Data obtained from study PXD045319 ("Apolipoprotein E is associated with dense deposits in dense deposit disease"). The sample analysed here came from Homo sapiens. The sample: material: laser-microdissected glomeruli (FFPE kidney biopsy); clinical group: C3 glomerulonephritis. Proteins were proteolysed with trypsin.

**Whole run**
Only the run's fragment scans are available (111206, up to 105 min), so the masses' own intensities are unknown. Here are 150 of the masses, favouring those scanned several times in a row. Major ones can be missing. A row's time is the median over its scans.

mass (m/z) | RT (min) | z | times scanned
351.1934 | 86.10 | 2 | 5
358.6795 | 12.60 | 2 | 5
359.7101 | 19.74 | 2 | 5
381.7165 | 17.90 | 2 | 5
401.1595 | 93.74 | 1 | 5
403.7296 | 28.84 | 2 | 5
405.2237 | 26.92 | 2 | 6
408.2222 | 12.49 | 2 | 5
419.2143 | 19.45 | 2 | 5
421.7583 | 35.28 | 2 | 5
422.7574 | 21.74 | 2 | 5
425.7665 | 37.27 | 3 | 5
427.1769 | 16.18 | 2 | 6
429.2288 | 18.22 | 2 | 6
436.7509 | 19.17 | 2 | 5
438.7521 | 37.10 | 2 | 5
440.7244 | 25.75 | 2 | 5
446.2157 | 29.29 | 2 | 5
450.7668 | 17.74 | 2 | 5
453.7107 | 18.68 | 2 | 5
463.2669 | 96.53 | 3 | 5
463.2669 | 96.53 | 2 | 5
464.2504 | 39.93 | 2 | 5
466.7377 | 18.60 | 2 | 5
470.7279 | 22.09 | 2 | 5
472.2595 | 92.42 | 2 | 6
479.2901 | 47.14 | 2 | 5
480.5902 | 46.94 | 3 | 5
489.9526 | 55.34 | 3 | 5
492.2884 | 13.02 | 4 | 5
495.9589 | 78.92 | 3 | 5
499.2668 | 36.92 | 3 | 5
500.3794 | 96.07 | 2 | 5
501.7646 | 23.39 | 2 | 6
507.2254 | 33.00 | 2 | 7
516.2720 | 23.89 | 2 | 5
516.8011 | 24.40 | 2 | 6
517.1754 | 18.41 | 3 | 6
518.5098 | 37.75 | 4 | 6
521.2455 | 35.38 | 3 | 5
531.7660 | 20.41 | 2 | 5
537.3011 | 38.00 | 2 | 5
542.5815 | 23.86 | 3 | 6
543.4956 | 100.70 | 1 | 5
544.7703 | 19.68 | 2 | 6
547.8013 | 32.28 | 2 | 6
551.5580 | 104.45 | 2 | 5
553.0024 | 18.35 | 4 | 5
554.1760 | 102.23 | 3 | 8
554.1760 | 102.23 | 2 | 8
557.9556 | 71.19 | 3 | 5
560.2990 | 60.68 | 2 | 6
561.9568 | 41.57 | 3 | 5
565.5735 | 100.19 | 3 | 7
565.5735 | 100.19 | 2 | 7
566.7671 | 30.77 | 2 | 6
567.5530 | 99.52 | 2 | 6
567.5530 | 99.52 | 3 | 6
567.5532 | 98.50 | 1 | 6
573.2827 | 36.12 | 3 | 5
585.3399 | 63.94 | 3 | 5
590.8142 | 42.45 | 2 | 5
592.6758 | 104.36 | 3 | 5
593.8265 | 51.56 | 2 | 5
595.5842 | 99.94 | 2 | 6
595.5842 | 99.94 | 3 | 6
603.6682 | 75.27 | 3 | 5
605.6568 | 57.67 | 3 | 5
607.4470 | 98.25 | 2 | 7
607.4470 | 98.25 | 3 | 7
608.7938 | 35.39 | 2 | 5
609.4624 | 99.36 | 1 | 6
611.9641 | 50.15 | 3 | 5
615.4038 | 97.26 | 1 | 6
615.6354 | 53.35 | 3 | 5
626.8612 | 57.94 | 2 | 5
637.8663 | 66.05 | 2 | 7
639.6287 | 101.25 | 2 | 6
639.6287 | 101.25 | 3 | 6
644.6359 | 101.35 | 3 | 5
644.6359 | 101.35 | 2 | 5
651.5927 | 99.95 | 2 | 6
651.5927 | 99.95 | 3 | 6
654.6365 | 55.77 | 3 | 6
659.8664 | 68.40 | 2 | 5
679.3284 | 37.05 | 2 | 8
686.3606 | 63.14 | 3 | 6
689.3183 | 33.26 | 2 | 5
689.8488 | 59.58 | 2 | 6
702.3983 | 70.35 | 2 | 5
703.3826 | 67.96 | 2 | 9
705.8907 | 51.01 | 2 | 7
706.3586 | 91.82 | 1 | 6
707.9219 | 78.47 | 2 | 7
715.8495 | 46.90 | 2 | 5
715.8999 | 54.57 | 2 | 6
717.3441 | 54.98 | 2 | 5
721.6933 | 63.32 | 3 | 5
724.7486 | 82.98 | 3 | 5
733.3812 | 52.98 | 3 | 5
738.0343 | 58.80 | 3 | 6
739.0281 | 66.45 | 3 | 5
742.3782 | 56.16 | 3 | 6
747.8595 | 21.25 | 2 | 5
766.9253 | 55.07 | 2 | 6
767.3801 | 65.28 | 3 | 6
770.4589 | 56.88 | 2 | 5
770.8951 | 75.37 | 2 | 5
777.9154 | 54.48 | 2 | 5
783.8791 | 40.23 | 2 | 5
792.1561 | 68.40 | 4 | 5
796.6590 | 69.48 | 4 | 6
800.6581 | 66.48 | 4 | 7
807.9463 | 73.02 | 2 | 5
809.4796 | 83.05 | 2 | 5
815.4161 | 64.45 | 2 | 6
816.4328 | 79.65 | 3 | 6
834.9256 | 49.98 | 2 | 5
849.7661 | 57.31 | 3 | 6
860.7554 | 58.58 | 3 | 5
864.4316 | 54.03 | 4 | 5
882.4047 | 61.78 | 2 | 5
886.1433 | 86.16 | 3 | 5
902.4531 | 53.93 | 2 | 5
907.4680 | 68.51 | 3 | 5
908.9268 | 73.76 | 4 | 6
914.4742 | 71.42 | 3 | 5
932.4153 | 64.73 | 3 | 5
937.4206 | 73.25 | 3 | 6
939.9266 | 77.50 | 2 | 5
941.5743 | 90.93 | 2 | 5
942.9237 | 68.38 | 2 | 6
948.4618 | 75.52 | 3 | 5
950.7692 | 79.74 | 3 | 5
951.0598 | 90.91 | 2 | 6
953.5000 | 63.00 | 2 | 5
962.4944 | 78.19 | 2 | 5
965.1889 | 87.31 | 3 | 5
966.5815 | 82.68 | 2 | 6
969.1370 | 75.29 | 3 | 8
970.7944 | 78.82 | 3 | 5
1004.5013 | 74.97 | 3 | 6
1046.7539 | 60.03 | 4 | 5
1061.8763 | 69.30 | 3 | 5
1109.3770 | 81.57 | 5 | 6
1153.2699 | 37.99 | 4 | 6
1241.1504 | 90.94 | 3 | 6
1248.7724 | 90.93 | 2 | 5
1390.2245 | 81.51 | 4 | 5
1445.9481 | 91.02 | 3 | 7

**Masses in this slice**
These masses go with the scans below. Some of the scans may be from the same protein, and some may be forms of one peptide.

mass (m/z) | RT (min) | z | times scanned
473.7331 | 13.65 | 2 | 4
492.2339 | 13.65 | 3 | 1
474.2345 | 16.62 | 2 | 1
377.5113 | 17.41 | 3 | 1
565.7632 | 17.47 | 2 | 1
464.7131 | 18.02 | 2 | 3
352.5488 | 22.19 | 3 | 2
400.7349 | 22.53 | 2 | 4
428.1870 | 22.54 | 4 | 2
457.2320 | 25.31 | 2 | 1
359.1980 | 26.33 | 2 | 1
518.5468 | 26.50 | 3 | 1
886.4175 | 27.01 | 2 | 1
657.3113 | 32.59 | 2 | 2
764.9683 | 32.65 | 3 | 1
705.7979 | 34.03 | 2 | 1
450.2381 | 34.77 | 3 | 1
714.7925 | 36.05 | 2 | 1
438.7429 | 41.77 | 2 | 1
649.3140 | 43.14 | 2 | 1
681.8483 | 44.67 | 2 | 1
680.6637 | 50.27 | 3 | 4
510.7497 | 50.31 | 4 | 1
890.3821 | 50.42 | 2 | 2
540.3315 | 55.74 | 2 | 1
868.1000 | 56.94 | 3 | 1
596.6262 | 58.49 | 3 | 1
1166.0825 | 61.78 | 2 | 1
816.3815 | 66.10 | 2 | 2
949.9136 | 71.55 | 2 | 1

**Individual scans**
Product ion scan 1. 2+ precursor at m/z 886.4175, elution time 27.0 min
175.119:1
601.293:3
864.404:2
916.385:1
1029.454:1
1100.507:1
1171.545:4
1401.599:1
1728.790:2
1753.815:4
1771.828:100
Explained peaks: y1+ = 175.12, y7+ = 916.39, y9+ = 1100.51, y10+ = 1171.55, y12+ = 1401.60, b5+ = 601.29, parent+ = 1771.83
Proposed peptide: ITRDDAAIC[Carbamidomethyl]TTEYSR
ID confidence: very likely, 90%
From: Laminin subunit alpha-5 (LAMA5, O15230)

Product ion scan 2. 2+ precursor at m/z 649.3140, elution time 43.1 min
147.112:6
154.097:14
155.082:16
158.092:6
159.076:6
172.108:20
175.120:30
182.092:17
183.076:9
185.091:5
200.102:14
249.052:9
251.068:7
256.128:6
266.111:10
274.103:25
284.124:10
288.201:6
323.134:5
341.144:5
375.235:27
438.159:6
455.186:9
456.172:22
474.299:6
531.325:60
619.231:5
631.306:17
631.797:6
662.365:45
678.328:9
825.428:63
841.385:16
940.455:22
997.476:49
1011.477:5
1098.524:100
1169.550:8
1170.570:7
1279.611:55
Explained peaks: y1+ = 175.12, y2+ = 288.20, y3+ = 375.24, y4+ = 474.30, y5+ = 531.33, y6+ = 662.37, y7+ = 825.43, y8+ = 940.46, y9+ = 997.48, y10+ = 1098.52, b2+ = 200.10, y1-NH3+ = 158.09, b2-H2O+ = 182.09, b2-NH3+ = 183.08, b3-NH3+ = 284.12, b4-NH3+ = 341.14, b5-H2O+ = 455.19, b5-NH3+ = 456.17, b6-NH3+ = 619.23, a2+ = 172.11, int TG = 159.08, int TGD = 274.10
Proposed peptide: QATGDYMGVSLR
ID confidence: near certain, 99%
From: Laminin subunit alpha-5 (LAMA5, O15230)

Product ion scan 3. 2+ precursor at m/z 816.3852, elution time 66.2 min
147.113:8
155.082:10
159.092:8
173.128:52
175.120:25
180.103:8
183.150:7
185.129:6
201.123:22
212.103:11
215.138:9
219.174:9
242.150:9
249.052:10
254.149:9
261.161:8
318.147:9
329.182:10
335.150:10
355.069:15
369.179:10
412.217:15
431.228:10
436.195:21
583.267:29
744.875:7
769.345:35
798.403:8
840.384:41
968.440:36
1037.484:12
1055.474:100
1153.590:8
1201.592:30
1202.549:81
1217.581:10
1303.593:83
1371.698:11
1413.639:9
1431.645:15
Explained peaks: y1+ = 175.12, y2+ = 335.15, y3+ = 436.20, y4+ = 583.27, y5+ = 769.35, y6+ = 840.38, y7+ = 968.44, y8+ = 1055.47, y9+ = 1202.55, y10+ = 1303.59, y11+ = 1431.65, b2+ = 201.12, b3+ = 329.18, y11-H2O+ = 1413.64, b4-H2O+ = 412.22, a2+ = 173.13, int LQ = 242.15, imm(W) = 159.09
Proposed peptide: SLQTFSQAWFTC[Carbamidomethyl]R
ID confidence: near certain, 99%
From: Bone marrow proteoglycan (PRG2, P13727)

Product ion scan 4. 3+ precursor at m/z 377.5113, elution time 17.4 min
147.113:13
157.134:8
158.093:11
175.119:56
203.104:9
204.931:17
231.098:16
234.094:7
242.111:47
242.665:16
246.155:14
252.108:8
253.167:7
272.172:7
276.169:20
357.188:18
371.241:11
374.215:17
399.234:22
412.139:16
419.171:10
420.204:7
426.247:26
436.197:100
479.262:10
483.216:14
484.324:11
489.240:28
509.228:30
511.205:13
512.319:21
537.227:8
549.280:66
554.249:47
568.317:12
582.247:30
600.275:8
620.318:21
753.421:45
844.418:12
Explained peaks: y1+ = 175.12, y2+ = 276.17, y3+ = 436.20, y4+ = 549.28, y5+ = 620.32, b3+ = 252.11, b4+ = 412.14, b5+ = 511.21, b6+ = 582.25, y1-NH3+ = 158.09, y3-NH3+ = 419.17, a5+ = 483.22, a6+ = 554.25
Proposed peptide: GGHC[Carbamidomethyl]VALC[Carbamidomethyl]TR
ID confidence: near certain, 99%
From: Bone marrow proteoglycan (PRG2, P13727)

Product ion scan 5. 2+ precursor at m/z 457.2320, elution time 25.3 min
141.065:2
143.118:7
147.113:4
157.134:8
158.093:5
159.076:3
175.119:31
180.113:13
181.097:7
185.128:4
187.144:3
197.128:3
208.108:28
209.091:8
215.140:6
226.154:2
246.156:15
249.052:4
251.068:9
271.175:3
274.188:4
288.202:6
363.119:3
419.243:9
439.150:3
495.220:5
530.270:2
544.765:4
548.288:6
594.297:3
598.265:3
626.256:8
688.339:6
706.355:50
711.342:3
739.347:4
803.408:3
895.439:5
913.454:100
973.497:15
Explained peaks: none made
Proposed peptide: unidentified

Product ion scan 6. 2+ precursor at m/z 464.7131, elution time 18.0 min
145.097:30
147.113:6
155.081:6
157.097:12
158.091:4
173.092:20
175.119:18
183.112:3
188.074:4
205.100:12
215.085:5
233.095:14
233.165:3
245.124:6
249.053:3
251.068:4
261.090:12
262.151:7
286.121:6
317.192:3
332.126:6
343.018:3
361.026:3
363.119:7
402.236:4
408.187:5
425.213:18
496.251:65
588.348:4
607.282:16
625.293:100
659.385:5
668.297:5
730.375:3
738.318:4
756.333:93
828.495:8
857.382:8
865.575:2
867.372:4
Explained peaks: y1+ = 175.12, y2+ = 262.15, y3+ = 425.21, y4+ = 496.25, y5+ = 625.29, y6+ = 756.33, y7+ = 857.38, b2+ = 173.09, y1-NH3+ = 158.09, y2-NH3+ = 245.12, y3-NH3+ = 408.19, y5-H2O+ = 607.28, y6-H2O+ = 738.32, b2-H2O+ = 155.08, b3-H2O+ = 286.12, a2+ = 145.10, int TM-CO = 205.10, int TM-H2O = 215.09, int TM = 233.10, int ME = 261.09, int MEA = 332.13
Proposed peptide: ATMEAYSR
ID confidence: near certain, 99%
From: Annexin A7 (ANXA7, P20073)

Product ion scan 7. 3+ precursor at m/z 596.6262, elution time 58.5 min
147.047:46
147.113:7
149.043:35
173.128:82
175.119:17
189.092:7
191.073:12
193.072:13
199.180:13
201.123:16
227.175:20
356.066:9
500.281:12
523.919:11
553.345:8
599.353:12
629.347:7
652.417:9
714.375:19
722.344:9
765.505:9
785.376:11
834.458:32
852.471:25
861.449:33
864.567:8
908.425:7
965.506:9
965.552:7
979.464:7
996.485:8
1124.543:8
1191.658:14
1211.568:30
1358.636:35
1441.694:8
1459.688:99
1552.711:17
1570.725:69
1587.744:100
Relative to scan 3, this peptide measures about 156.10 Da heavier. Shared peaks include that scan's b2+ and y1+. Shifted by that mass: scan 3's y6+ to 996.49 (y7+ here), y7+ to 1124.54 (y8+ here), y8+ to 1211.57 (y9+ here), y9+ to 1358.64 (y10+ here), y10+ to 1459.69 (y11+ here).
Explained peaks: y1+ = 175.12, y7+ = 996.49, y8+ = 1124.54, y9+ = 1211.57, y10+ = 1358.64, y11+ = 1459.69, y12+ = 1587.74, b2+ = 201.12, y5-NH3+ = 722.34, y6-NH3+ = 908.43, y7-NH3+ = 979.46, y11-H2O+ = 1441.69, y12-NH3+ = 1570.73, y12-H2O++ = 785.38, a2+ = 173.13
Proposed peptide: SLQTFSQAWFTC[Carbamidomethyl]RR
ID confidence: near certain, 99%
From: Bone marrow proteoglycan (PRG2, P13727)

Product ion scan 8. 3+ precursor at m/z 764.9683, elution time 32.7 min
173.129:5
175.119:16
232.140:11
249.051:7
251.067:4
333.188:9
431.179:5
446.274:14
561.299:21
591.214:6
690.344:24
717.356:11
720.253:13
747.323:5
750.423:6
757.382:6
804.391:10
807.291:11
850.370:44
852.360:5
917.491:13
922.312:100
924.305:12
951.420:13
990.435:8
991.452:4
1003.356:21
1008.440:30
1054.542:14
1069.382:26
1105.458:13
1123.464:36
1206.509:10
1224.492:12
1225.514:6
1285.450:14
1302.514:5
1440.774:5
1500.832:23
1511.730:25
Explained peaks: y1+ = 175.12, y2+ = 232.14, y3+ = 333.19, y4+ = 446.27, y5+ = 561.30, y6+ = 690.34, y7+ = 850.37, y8+ = 951.42, y9+ = 1008.44, y10+ = 1123.46, b3+ = 431.18, b4+ = 591.21, b5+ = 720.25, b6+ = 807.29, b7+ = 922.31, b8+ = 1069.38, b10+ = 1285.45, b15++ = 924.31, y9-H2O+ = 990.44, y10-H2O+ = 1105.46, y11-H2O+ = 1206.51
Proposed peptide: RC[Carbamidomethyl]NC[Carbamidomethyl]ESDFTDGTC[Carbamidomethyl]EDLTGR
ID confidence: near certain, 99%
From: Laminin subunit alpha-5 (LAMA5, O15230)

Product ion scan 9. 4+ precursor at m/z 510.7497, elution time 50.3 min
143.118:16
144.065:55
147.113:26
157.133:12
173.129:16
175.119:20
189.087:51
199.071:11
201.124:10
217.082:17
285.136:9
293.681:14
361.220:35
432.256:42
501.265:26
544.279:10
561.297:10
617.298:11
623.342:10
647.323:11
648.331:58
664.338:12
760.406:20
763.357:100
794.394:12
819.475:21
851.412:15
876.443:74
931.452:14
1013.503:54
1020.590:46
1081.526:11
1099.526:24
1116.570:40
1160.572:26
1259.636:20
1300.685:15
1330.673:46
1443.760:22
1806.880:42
Explained peaks: y1+ = 175.12, y3+ = 361.22, y4+ = 432.26, y5+ = 561.30, y6+ = 648.33, y7+ = 763.36, y8+ = 876.44, y9+ = 1013.50, y10+ = 1160.57, y11+ = 1259.64, y12+ = 1330.67, y13+ = 1443.76, b2+ = 217.08, y5-NH3+ = 544.28, y16-NH3+ = 1806.88, b2-H2O+ = 199.07, a2+ = 189.09, int FH = 285.14
Proposed peptide: DTQDHLAVFHLDSEASVR
ID confidence: near certain, 99%
From: Laminin subunit alpha-5 (LAMA5, O15230)

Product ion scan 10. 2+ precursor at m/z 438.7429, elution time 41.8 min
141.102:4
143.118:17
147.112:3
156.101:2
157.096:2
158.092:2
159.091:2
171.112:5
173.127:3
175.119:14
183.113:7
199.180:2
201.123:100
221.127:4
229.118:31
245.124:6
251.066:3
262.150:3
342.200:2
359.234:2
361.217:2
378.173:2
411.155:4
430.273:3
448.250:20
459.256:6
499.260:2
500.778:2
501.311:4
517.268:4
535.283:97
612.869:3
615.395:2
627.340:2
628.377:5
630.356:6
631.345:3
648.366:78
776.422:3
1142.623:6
Explained peaks: y1+ = 175.12, y2+ = 262.15, y3+ = 361.22, y4+ = 448.25, y5+ = 535.28, y6+ = 648.37, b2+ = 229.12, b3+ = 342.20, y1-NH3+ = 158.09, y2-NH3+ = 245.12, y5-H2O+ = 517.27, y6-H2O+ = 630.36, y6-NH3+ = 631.35, a2+ = 201.12
Proposed peptide: DLLSSVSR
ID confidence: near certain, 99%
From: Annexin A7 (ANXA7, P20073)

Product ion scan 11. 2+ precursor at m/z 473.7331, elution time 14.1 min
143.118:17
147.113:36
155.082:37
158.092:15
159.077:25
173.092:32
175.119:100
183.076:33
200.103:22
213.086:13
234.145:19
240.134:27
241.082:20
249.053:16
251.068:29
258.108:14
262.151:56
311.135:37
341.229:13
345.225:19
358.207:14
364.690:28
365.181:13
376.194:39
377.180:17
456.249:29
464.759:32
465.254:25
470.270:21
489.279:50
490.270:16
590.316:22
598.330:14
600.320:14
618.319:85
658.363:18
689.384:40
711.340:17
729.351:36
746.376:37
Explained peaks: y1+ = 175.12, y2+ = 262.15, y3+ = 376.19, y4+ = 489.28, y5+ = 618.32, y6+ = 746.38, y1-NH3+ = 158.09, y6-NH3+ = 729.35, y6-H2O++ = 364.69, y6-NH3++ = 365.18, b2-H2O+ = 183.08, b3-H2O+ = 311.14, a2+ = 173.09, int AQ = 200.10, int QE = 258.11
Proposed peptide: EAQELNSR
ID confidence: near certain, 99%
From: Laminin subunit alpha-5 (LAMA5, O15230)

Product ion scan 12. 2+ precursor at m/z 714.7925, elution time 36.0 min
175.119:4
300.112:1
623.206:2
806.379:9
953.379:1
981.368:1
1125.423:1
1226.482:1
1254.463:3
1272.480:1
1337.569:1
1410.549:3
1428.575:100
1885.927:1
Explained peaks: none made
Proposed peptide: not identified

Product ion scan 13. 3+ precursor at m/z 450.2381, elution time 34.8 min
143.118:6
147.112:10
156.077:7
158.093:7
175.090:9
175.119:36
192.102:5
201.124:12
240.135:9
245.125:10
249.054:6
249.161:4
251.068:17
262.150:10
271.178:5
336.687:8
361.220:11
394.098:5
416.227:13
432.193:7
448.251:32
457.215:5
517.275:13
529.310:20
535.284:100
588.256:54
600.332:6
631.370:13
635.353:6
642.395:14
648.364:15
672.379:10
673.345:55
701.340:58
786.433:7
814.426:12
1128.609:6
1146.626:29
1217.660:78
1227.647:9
Compared with scan 10, this peptide measures about 472.22 Da heavier. The peaks in common include that scan's y1+, y2+, y3+, y4+, y5+ and y6+. Shifted by that mass: that scan's b2+ to 701.34 (b6+ here), b3+ to 814.43 (b7+ here).
Explained peaks: y1+ = 175.12, y2+ = 262.15, y3+ = 361.22, y4+ = 448.25, y5+ = 535.28, y6+ = 648.36, y10+ = 1146.63, y11+ = 1217.66, b5+ = 588.26, b6+ = 701.34, b7+ = 814.43, y1-NH3+ = 158.09, y2-NH3+ = 245.13, y5-H2O+ = 517.28, y10-H2O+ = 1128.61, y11-H2O++ = 600.33, a2+ = 175.09, a6+ = 673.35, a7+ = 786.43, int LS = 201.12, int ANRD = 457.22
Proposed peptide: MANRDLLSSVSR
ID confidence: near certain, 99%
From: Annexin A7 (ANXA7, P20073)

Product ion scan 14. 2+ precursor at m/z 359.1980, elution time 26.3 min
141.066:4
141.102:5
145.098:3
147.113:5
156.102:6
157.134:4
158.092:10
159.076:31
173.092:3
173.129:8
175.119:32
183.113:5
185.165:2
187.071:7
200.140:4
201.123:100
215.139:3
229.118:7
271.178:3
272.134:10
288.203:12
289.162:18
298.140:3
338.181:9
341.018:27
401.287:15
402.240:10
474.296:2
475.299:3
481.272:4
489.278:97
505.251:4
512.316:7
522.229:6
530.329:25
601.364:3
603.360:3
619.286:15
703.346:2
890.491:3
Explained peaks: y1+ = 175.12, y3+ = 289.16, y5+ = 489.28, b2+ = 229.12, y1-NH3+ = 158.09, y3-NH3+ = 272.13, b3-H2O+ = 298.14, a2+ = 201.12
Proposed peptide: DISIGGR
ID confidence: likely, 80%
From: Laminin subunit alpha-5 (LAMA5, O15230), if the peptide is right

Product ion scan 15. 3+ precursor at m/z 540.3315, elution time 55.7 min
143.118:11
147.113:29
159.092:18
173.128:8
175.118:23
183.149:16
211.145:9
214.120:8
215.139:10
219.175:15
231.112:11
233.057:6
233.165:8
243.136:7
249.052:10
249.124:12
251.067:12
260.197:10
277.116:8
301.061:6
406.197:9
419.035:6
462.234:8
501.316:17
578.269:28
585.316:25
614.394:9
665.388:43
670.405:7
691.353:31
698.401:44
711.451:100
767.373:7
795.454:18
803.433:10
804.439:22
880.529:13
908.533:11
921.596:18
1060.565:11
Explained peaks: y1+ = 175.12, y4+ = 501.32, y5+ = 614.39, y6+ = 711.45, y8+ = 921.60, b5+ = 585.32, b6+ = 698.40, b7+ = 795.45, b8+ = 908.53, a6+ = 670.41
Proposed peptide: SRPPFLPLPLTKPR
ID confidence: near certain, 99%
From: FYVE, RhoGEF and PH domain-containing protein 5 (FGD5, Q6ZNL6)

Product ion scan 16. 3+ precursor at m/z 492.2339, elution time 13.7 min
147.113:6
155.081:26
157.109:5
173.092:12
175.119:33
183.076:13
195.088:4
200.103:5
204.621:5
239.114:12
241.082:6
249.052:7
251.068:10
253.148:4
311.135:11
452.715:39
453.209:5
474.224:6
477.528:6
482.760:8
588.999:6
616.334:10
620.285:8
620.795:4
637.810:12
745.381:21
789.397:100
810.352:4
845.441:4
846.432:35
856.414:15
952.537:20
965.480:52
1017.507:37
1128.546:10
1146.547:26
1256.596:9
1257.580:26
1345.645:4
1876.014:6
Against scan 11, the neutral mass is about 528.23 Da heavier. Shared peaks include that scan's y1+. Moved by the same mass: that scan's y4+ to 1017.51 (y8+ here), y5+ to 1146.55 (y9+ here).
Explained peaks: y1+ = 175.12, y6+ = 789.40, y7++ = 452.72, y8+ = 1017.51, y9+ = 1146.55, y10++ = 637.81, y11+ = 1345.65, y1-H2O+ = 157.11, y9-H2O+ = 1128.55, y10-H2O+ = 1256.60, y10-NH3+ = 1257.58, b2-H2O+ = 183.08, b3-H2O+ = 311.14, a2+ = 173.09, int AQ = 200.10
Proposed peptide: EAQELN[Deamidated]SRNQER
ID confidence: very likely, 95%
From: Laminin subunit alpha-5 (LAMA5, O15230)

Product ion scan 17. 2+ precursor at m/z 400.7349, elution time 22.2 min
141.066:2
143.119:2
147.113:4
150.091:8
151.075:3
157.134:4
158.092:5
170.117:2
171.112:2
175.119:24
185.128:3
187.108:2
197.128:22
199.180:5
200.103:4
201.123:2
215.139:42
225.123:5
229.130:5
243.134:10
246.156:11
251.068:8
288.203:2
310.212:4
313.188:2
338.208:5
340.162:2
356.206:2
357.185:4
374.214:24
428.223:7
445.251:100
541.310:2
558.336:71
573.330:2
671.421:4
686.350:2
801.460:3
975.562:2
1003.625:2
Explained peaks: y1+ = 175.12, y2+ = 246.16, y3+ = 374.21, y4+ = 445.25, y5+ = 558.34, y6+ = 671.42, b2+ = 243.13, y1-NH3+ = 158.09, y2-NH3+ = 229.13, y3-H2O+ = 356.21, y3-NH3+ = 357.19, y4-NH3+ = 428.22, y5-NH3+ = 541.31, b2-H2O+ = 225.12, b3-H2O+ = 338.21, a2+ = 215.14, int IA-CO = 157.13, int IA = 185.13, int AQ = 200.10, int IAQ = 313.19
Proposed peptide: ELIAQAR
ID confidence: near certain, 99%
From: Laminin subunit alpha-5 (LAMA5, O15230)

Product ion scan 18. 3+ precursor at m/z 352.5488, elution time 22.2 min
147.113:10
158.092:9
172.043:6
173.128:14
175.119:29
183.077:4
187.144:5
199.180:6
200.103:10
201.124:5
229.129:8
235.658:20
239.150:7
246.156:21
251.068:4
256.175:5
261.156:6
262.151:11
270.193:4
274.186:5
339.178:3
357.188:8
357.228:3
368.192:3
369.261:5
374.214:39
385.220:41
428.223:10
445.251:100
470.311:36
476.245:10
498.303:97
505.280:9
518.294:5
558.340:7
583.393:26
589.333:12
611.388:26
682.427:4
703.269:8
Compared with scan 17, the neutral mass is about 255.17 Da heavier. Shared peaks include scan 17's y1+, y2+, y3+, y4+ and y5+. Moved by the same mass: that scan's b2+ to 498.30 (b4+ here).
Explained peaks: y1+ = 175.12, y2+ = 246.16, y3+ = 374.21, y4+ = 445.25, y5+ = 558.34, b2+ = 256.18, b3+ = 385.22, b4+ = 498.30, b5+ = 611.39, b6+ = 682.43, y1-NH3+ = 158.09, y2-NH3+ = 229.13, y3-NH3+ = 357.19, y4-NH3+ = 428.22, b2-NH3+ = 239.15, b3-NH3+ = 368.19, a3+ = 357.23, a4+ = 470.31, a5+ = 583.39, int AQ = 200.10
Proposed peptide: VRELIAQAR
ID confidence: near certain, 99%
From: Laminin subunit alpha-5 (LAMA5, O15230)

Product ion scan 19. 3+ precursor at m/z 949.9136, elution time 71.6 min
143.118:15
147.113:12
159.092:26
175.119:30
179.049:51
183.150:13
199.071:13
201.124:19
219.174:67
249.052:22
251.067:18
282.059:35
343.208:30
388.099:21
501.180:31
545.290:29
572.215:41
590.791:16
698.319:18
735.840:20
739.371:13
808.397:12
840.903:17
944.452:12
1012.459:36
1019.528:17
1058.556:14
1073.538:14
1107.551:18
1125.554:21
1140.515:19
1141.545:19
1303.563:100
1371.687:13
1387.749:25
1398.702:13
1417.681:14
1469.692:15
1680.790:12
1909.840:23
Explained peaks: none made
Proposed peptide: not identified

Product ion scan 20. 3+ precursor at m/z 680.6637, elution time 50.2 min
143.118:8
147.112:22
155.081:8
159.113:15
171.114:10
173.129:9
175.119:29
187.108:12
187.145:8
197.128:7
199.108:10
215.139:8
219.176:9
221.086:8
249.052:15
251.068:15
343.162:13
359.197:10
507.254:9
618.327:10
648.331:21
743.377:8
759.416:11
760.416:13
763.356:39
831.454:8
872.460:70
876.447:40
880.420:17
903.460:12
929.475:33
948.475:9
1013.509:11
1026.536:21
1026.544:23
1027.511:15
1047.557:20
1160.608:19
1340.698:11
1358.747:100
The same neutral mass as scan 9, in a different charge state and at about the same time. The peaks in common include scan 9's y1+, y6+, y7+, y8+ and y9+.
Explained peaks: y1+ = 175.12, y6+ = 648.33, y7+ = 763.36, y8+ = 876.45, y9+ = 1013.51, y9++ = 507.25, b8+ = 880.42, y16-H2O++ = 903.46
Proposed peptide: DTQDHLAVFHLDSEASVR
ID confidence: very likely, 90%
From: Laminin subunit alpha-5 (LAMA5, O15230)

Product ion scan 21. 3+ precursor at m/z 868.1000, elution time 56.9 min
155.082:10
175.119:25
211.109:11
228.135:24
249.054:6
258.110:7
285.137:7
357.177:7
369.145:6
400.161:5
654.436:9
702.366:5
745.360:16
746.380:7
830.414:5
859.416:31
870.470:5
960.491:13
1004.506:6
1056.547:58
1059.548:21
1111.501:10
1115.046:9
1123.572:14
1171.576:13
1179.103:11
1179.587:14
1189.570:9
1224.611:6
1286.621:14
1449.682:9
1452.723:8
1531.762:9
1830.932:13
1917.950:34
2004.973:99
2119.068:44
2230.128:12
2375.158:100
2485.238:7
Explained peaks: y1+ = 175.12, y13+ = 1531.76, y14++ = 859.42, y15+ = 1830.93, y16+ = 1917.95, y17+ = 2004.97, y18++ = 1059.55, y19++ = 1123.57, y20+ = 2375.16, b2+ = 228.14, b3+ = 357.18, y7-NH3+ = 830.41, y19-NH3++ = 1115.05, y20-NH3++ = 1179.59, y21-H2O+ = 2485.24, b2-NH3+ = 211.11, int QE = 258.11
Proposed peptide: VQEQLSSLWEENQALATQTRDR
ID confidence: very likely, 90%
From: Laminin subunit alpha-5 (LAMA5, O15230)

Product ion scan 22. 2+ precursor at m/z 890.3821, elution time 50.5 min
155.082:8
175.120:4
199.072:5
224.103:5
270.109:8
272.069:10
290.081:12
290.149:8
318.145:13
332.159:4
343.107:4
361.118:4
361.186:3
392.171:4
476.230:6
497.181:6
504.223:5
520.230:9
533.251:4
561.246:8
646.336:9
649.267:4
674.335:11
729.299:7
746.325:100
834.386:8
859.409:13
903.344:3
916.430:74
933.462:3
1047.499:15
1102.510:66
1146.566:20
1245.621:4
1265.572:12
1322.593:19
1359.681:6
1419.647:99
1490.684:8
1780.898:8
Explained peaks: y1+ = 175.12, y3+ = 392.17, y4+ = 520.23, y5+ = 649.27, y6+ = 746.33, y7+ = 859.41, y8+ = 916.43, y9+ = 1102.51, y10+ = 1265.57, y11+ = 1322.59, y12+ = 1419.65, y13+ = 1490.68, b2+ = 290.08, b3+ = 361.12, y6-NH3+ = 729.30, b2-H2O+ = 272.07, b3-H2O+ = 343.11, b5-H2O+ = 497.18, b8-H2O+ = 903.34, int PG = 155.08, int PGY = 318.15, int PGYW = 504.22, int PGYWG = 561.25
Proposed peptide: EC[Carbamidomethyl]APGYWGLPEQGC[Carbamidomethyl]R
ID confidence: near certain, 99%
From: Laminin subunit alpha-5 (LAMA5, O15230)

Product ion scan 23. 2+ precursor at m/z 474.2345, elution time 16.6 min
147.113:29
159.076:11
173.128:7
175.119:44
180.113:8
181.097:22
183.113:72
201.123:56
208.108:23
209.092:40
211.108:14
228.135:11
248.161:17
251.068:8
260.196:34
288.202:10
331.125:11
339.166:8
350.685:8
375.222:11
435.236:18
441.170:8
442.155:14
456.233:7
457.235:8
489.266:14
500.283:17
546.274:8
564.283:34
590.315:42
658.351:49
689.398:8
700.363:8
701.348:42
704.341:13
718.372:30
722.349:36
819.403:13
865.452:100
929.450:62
Explained peaks: y1+ = 175.12, y2+ = 288.20, y3+ = 435.24, y4+ = 564.28, y6+ = 722.35, y7+ = 819.40, y4-CH4SO+ = 500.28, y4-H2O+ = 546.27, y6-CH4SO+ = 658.35, y6-H2O+ = 704.34, b2-H2O+ = 208.11, b2-NH3+ = 209.09
Proposed peptide: QPGTEM[Oxidation]LR
ID confidence: near certain, 99%
From: Laminin subunit alpha-5 (LAMA5, O15230)
Probable second peptide in the scan: EVQTNDLK/2 at m/z 473.74, with y1+ = 147.11, y2+ = 260.20, y3+ = 375.22, y4+ = 489.27, y5+ = 590.32, y6+ = 718.37

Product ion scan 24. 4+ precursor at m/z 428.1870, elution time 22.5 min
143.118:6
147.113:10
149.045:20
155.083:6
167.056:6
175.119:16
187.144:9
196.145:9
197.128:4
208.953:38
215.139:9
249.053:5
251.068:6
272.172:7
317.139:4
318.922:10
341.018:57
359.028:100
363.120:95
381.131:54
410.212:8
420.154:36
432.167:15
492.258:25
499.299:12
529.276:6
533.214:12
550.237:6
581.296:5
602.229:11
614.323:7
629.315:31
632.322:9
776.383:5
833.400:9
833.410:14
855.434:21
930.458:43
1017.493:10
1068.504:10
Explained peaks: y1+ = 175.12, y2+ = 272.17, y4+ = 492.26, y5+ = 629.32, y6+ = 776.38, y7+ = 833.41, y8+ = 930.46, y9+ = 1017.49, b2+ = 317.14, b3+ = 432.17, b4+ = 533.21
Proposed peptide: RC[Carbamidomethyl]DTC[Carbamidomethyl]SPGFHGYPR
ID confidence: near certain, 99%
From: Laminin subunit alpha-5 (LAMA5, O15230)

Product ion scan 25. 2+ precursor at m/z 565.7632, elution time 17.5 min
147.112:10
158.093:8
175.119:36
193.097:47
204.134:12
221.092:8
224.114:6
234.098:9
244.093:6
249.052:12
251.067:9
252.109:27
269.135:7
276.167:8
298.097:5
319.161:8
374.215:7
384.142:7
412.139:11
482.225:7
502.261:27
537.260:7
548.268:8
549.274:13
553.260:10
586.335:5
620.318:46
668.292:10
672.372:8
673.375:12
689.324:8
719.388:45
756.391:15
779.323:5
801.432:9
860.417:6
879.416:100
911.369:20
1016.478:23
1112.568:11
Same neutral mass as scan 4, at another charge and at about the same time. Recurring here: that scan's b3+, b4+, y1+, y2+ and y5+.
Explained peaks: y1+ = 175.12, y2+ = 276.17, y5+ = 620.32, y6+ = 719.39, y7+ = 879.42, y8+ = 1016.48, b3+ = 252.11, b4+ = 412.14, y1-NH3+ = 158.09, b3-H2O+ = 234.10, a3+ = 224.11, a4+ = 384.14, int HC[Carbamidomethyl] = 298.10
Proposed peptide: GGHC[Carbamidomethyl]VALC[Carbamidomethyl]TR
ID confidence: near certain, 99%
From: Bone marrow proteoglycan (PRG2, P13727)

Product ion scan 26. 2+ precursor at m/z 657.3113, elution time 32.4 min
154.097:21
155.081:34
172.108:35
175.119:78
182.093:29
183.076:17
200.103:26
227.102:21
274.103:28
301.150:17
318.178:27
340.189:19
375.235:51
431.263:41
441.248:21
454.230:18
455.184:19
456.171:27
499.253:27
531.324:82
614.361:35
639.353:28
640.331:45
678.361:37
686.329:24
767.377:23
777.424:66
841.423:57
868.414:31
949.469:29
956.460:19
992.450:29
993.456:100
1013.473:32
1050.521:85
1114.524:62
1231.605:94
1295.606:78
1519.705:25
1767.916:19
Against scan 2, the neutral mass is about 15.99 Da heavier. The peaks in common include that scan's b2+, y1+, y3+ and y5+. Moved by the same mass: scan 2's y6+ to 678.36, y7+ to 841.42, y8+ to 956.46, y9+ to 1013.47, y10+ to 1114.52.
Explained peaks: y1+ = 175.12, y3+ = 375.24, y5+ = 531.32, y6+ = 678.36, y7+ = 841.42, y8+ = 956.46, y9+ = 1013.47, y10+ = 1114.52, b2+ = 200.10, b3+ = 301.15, y6-CH4SO+ = 614.36, y7-CH4SO+ = 777.42, y9-CH4SO+ = 949.47, y10-CH4SO+ = 1050.52, b2-H2O+ = 182.09, b2-NH3+ = 183.08, b5-H2O+ = 455.18, b5-NH3+ = 456.17, a2+ = 172.11, int TGD = 274.10
Proposed peptide: QATGDYM[Oxidation]GVSLR
ID confidence: near certain, 99%
From: Laminin subunit alpha-5 (LAMA5, O15230)

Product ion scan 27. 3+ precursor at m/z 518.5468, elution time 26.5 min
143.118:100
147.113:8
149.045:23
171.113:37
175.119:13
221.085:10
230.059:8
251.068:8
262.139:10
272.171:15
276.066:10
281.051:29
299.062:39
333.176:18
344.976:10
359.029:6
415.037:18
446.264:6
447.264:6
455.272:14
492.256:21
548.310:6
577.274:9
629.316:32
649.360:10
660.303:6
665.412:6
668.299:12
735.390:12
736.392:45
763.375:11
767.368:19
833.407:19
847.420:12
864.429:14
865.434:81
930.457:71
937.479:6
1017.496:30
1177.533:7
Compared with scan 24, this peptide measures about 156.10 Da lighter. Shared peaks include scan 24's y1+, y2+, y4+, y5+, y7+, y8+ and y9+. Moved by the same mass: scan 24's b3+ to 276.07 (b2+ here).
Explained peaks: y1+ = 175.12, y2+ = 272.17, y4+ = 492.26, y5+ = 629.32, y7+ = 833.41, y8+ = 930.46, y9+ = 1017.50, y10+ = 1177.53, b2+ = 276.07
Proposed peptide: C[Carbamidomethyl]DTC[Carbamidomethyl]SPGFHGYPR
ID confidence: near certain, 99%
From: Laminin subunit alpha-5 (LAMA5, O15230)

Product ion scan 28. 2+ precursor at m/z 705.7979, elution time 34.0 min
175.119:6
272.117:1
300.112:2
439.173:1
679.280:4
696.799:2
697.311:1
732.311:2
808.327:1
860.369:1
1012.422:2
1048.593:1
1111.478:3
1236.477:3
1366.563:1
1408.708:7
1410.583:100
Explained peaks: y1+ = 175.12, y6+ = 679.28, y7+ = 808.33, y9+ = 1012.42, y10+ = 1111.48, b2+ = 300.11, b6+ = 732.31, b8+ = 860.37, b11+ = 1236.48, b4-NH3+ = 439.17, a2+ = 272.12, parent-H2O++ = 696.80, parent+ = 1410.58
Proposed peptide: C[Pyro-carbamidomethyl]RVGFEGATC[Carbamidomethyl]DR
ID confidence: likely, 75%
From: Laminin subunit alpha-5 (LAMA5, O15230), if the peptide is right

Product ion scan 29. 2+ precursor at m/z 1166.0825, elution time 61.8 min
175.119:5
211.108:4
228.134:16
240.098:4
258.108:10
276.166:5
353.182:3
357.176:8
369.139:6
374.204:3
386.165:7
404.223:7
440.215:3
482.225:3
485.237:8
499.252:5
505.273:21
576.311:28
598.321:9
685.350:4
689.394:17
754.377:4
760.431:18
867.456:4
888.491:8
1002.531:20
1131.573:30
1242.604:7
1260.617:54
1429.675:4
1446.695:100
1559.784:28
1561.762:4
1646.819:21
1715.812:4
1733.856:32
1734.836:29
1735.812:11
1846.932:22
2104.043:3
Relative to scan 21, this peptide measures about 271.13 Da lighter. Shared peaks include that scan's b2+, b3+ and y1+. Moved by the same mass: that scan's y13+ to 1260.62 (y11+ here), y15+ to 1559.78 (y13+ here), y16+ to 1646.82 (y14+ here), y17+ to 1733.86 (y15+ here), y20+ to 2104.04 (y18+ here).
Explained peaks: y1+ = 175.12, y2+ = 276.17, y3+ = 404.22, y4+ = 505.27, y5+ = 576.31, y6+ = 689.39, y7+ = 760.43, y8+ = 888.49, y9+ = 1002.53, y10+ = 1131.57, y11+ = 1260.62, y12+ = 1446.70, y13+ = 1559.78, y14+ = 1646.82, y15+ = 1733.86, y16+ = 1846.93, y18+ = 2104.04, b2+ = 228.13, b3+ = 357.18, b4+ = 485.24, b5+ = 598.32, b6+ = 685.35, y11-H2O+ = 1242.60, y12-NH3+ = 1429.68, b2-NH3+ = 211.11, b7-H2O+ = 754.38, b8-H2O+ = 867.46, int QE-H2O = 240.10, int QE = 258.11, int QEQ = 386.17, int QEQL = 499.25
Proposed peptide: VQEQLSSLWEENQALATQTR
ID confidence: near certain, 99%
From: Laminin subunit alpha-5 (LAMA5, O15230)

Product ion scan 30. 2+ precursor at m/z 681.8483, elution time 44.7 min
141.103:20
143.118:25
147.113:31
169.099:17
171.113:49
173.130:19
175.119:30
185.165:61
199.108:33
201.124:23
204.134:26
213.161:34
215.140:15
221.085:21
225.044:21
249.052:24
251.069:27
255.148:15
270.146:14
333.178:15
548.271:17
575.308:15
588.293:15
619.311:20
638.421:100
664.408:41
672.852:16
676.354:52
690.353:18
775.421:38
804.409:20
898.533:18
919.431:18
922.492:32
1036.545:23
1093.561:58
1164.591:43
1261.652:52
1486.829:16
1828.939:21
Explained peaks: y1+ = 147.11, y2+ = 204.13, y3+ = 333.18, y5+ = 575.31, y6+ = 676.35, y7+ = 775.42, y8+ = 922.49, y9+ = 1036.55, y10+ = 1093.56, y11+ = 1164.59, y12+ = 1261.65, b2+ = 199.11, b3+ = 270.15, a2+ = 171.11, parent-H2O++ = 672.85, int PA-CO = 141.10, int PA = 169.10, int VT-CO = 173.13, int VT = 201.12, int TL = 215.14
Proposed peptide: TPAGNFVTLEEGK
ID confidence: near certain, 99%
From: Nicotinamide phosphoribosyltransferase (NAMPT, P43490)

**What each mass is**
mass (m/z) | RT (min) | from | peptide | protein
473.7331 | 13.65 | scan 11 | EAQELNSR | LAMA5
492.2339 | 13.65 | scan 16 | EAQELN[Deamidated]SRNQER | LAMA5
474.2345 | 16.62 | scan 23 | QPGTEM[Oxidation]LR | LAMA5
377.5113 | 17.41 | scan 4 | GGHC[Carbamidomethyl]VALC[Carbamidomethyl]TR | PRG2
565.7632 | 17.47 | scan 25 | GGHC[Carbamidomethyl]VALC[Carbamidomethyl]TR | PRG2
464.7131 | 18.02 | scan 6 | ATMEAYSR | ANXA7
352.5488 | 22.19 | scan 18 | VRELIAQAR | LAMA5
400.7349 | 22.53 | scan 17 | ELIAQAR | LAMA5
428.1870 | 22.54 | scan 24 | RC[Carbamidomethyl]DTC[Carbamidomethyl]SPGFHGYPR | LAMA5
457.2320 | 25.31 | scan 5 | unknown | -
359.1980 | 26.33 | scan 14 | DISIGGR (uncertain) | LAMA5, if the peptide is right
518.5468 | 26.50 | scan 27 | C[Carbamidomethyl]DTC[Carbamidomethyl]SPGFHGYPR | LAMA5
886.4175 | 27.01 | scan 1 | ITRDDAAIC[Carbamidomethyl]TTEYSR | LAMA5
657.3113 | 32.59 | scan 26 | QATGDYM[Oxidation]GVSLR | LAMA5
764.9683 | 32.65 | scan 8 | RC[Carbamidomethyl]NC[Carbamidomethyl]ESDFTDGTC[Carbamidomethyl]EDLTGR | LAMA5
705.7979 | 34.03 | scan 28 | C[Pyro-carbamidomethyl]RVGFEGATC[Carbamidomethyl]DR (uncertain) | LAMA5, if the peptide is right
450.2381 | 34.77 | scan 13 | MANRDLLSSVSR | ANXA7
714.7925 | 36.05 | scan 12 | unknown | -
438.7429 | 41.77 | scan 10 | DLLSSVSR | ANXA7
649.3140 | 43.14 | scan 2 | QATGDYMGVSLR | LAMA5
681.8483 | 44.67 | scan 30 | TPAGNFVTLEEGK | NAMPT
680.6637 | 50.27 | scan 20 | DTQDHLAVFHLDSEASVR | LAMA5
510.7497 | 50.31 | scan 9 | DTQDHLAVFHLDSEASVR | LAMA5
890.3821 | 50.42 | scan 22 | EC[Carbamidomethyl]APGYWGLPEQGC[Carbamidomethyl]R | LAMA5
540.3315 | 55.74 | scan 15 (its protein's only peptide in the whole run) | SRPPFLPLPLTKPR | FGD5 (rests on one peptide)
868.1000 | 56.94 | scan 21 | VQEQLSSLWEENQALATQTRDR | LAMA5
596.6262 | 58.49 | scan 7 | SLQTFSQAWFTC[Carbamidomethyl]RR | PRG2
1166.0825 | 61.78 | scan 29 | VQEQLSSLWEENQALATQTR | LAMA5
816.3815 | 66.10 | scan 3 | SLQTFSQAWFTC[Carbamidomethyl]R | PRG2
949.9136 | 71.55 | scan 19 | unknown | -

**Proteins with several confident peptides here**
- Scans 1, 2, 8, 9, 11, 16, 17, 18, 20, 21, 22, 23, 24, 26, 27 and 29: 14 peptides of Laminin subunit alpha-5 (LAMA5, O15230). These scans cover residues 207-221, 428-446, 1157-1174, 1560-1573, 1668-1675, 2101-2115, 2352-2373, 2397-2408, 2719-2727 and 2789-2800 of its 3695 residues. Scans 14 and 28 may belong here too.
- Scans 3, 4, 7 and 25: 3 peptides of Bone marrow proteoglycan (PRG2, P13727). These scans cover residues 114-127 and 194-203 of its 222 residues.
- Scans 6, 10 and 13: 3 peptides of Annexin A7 (ANXA7, P20073). These scans cover residues 378-397 of its 488 residues.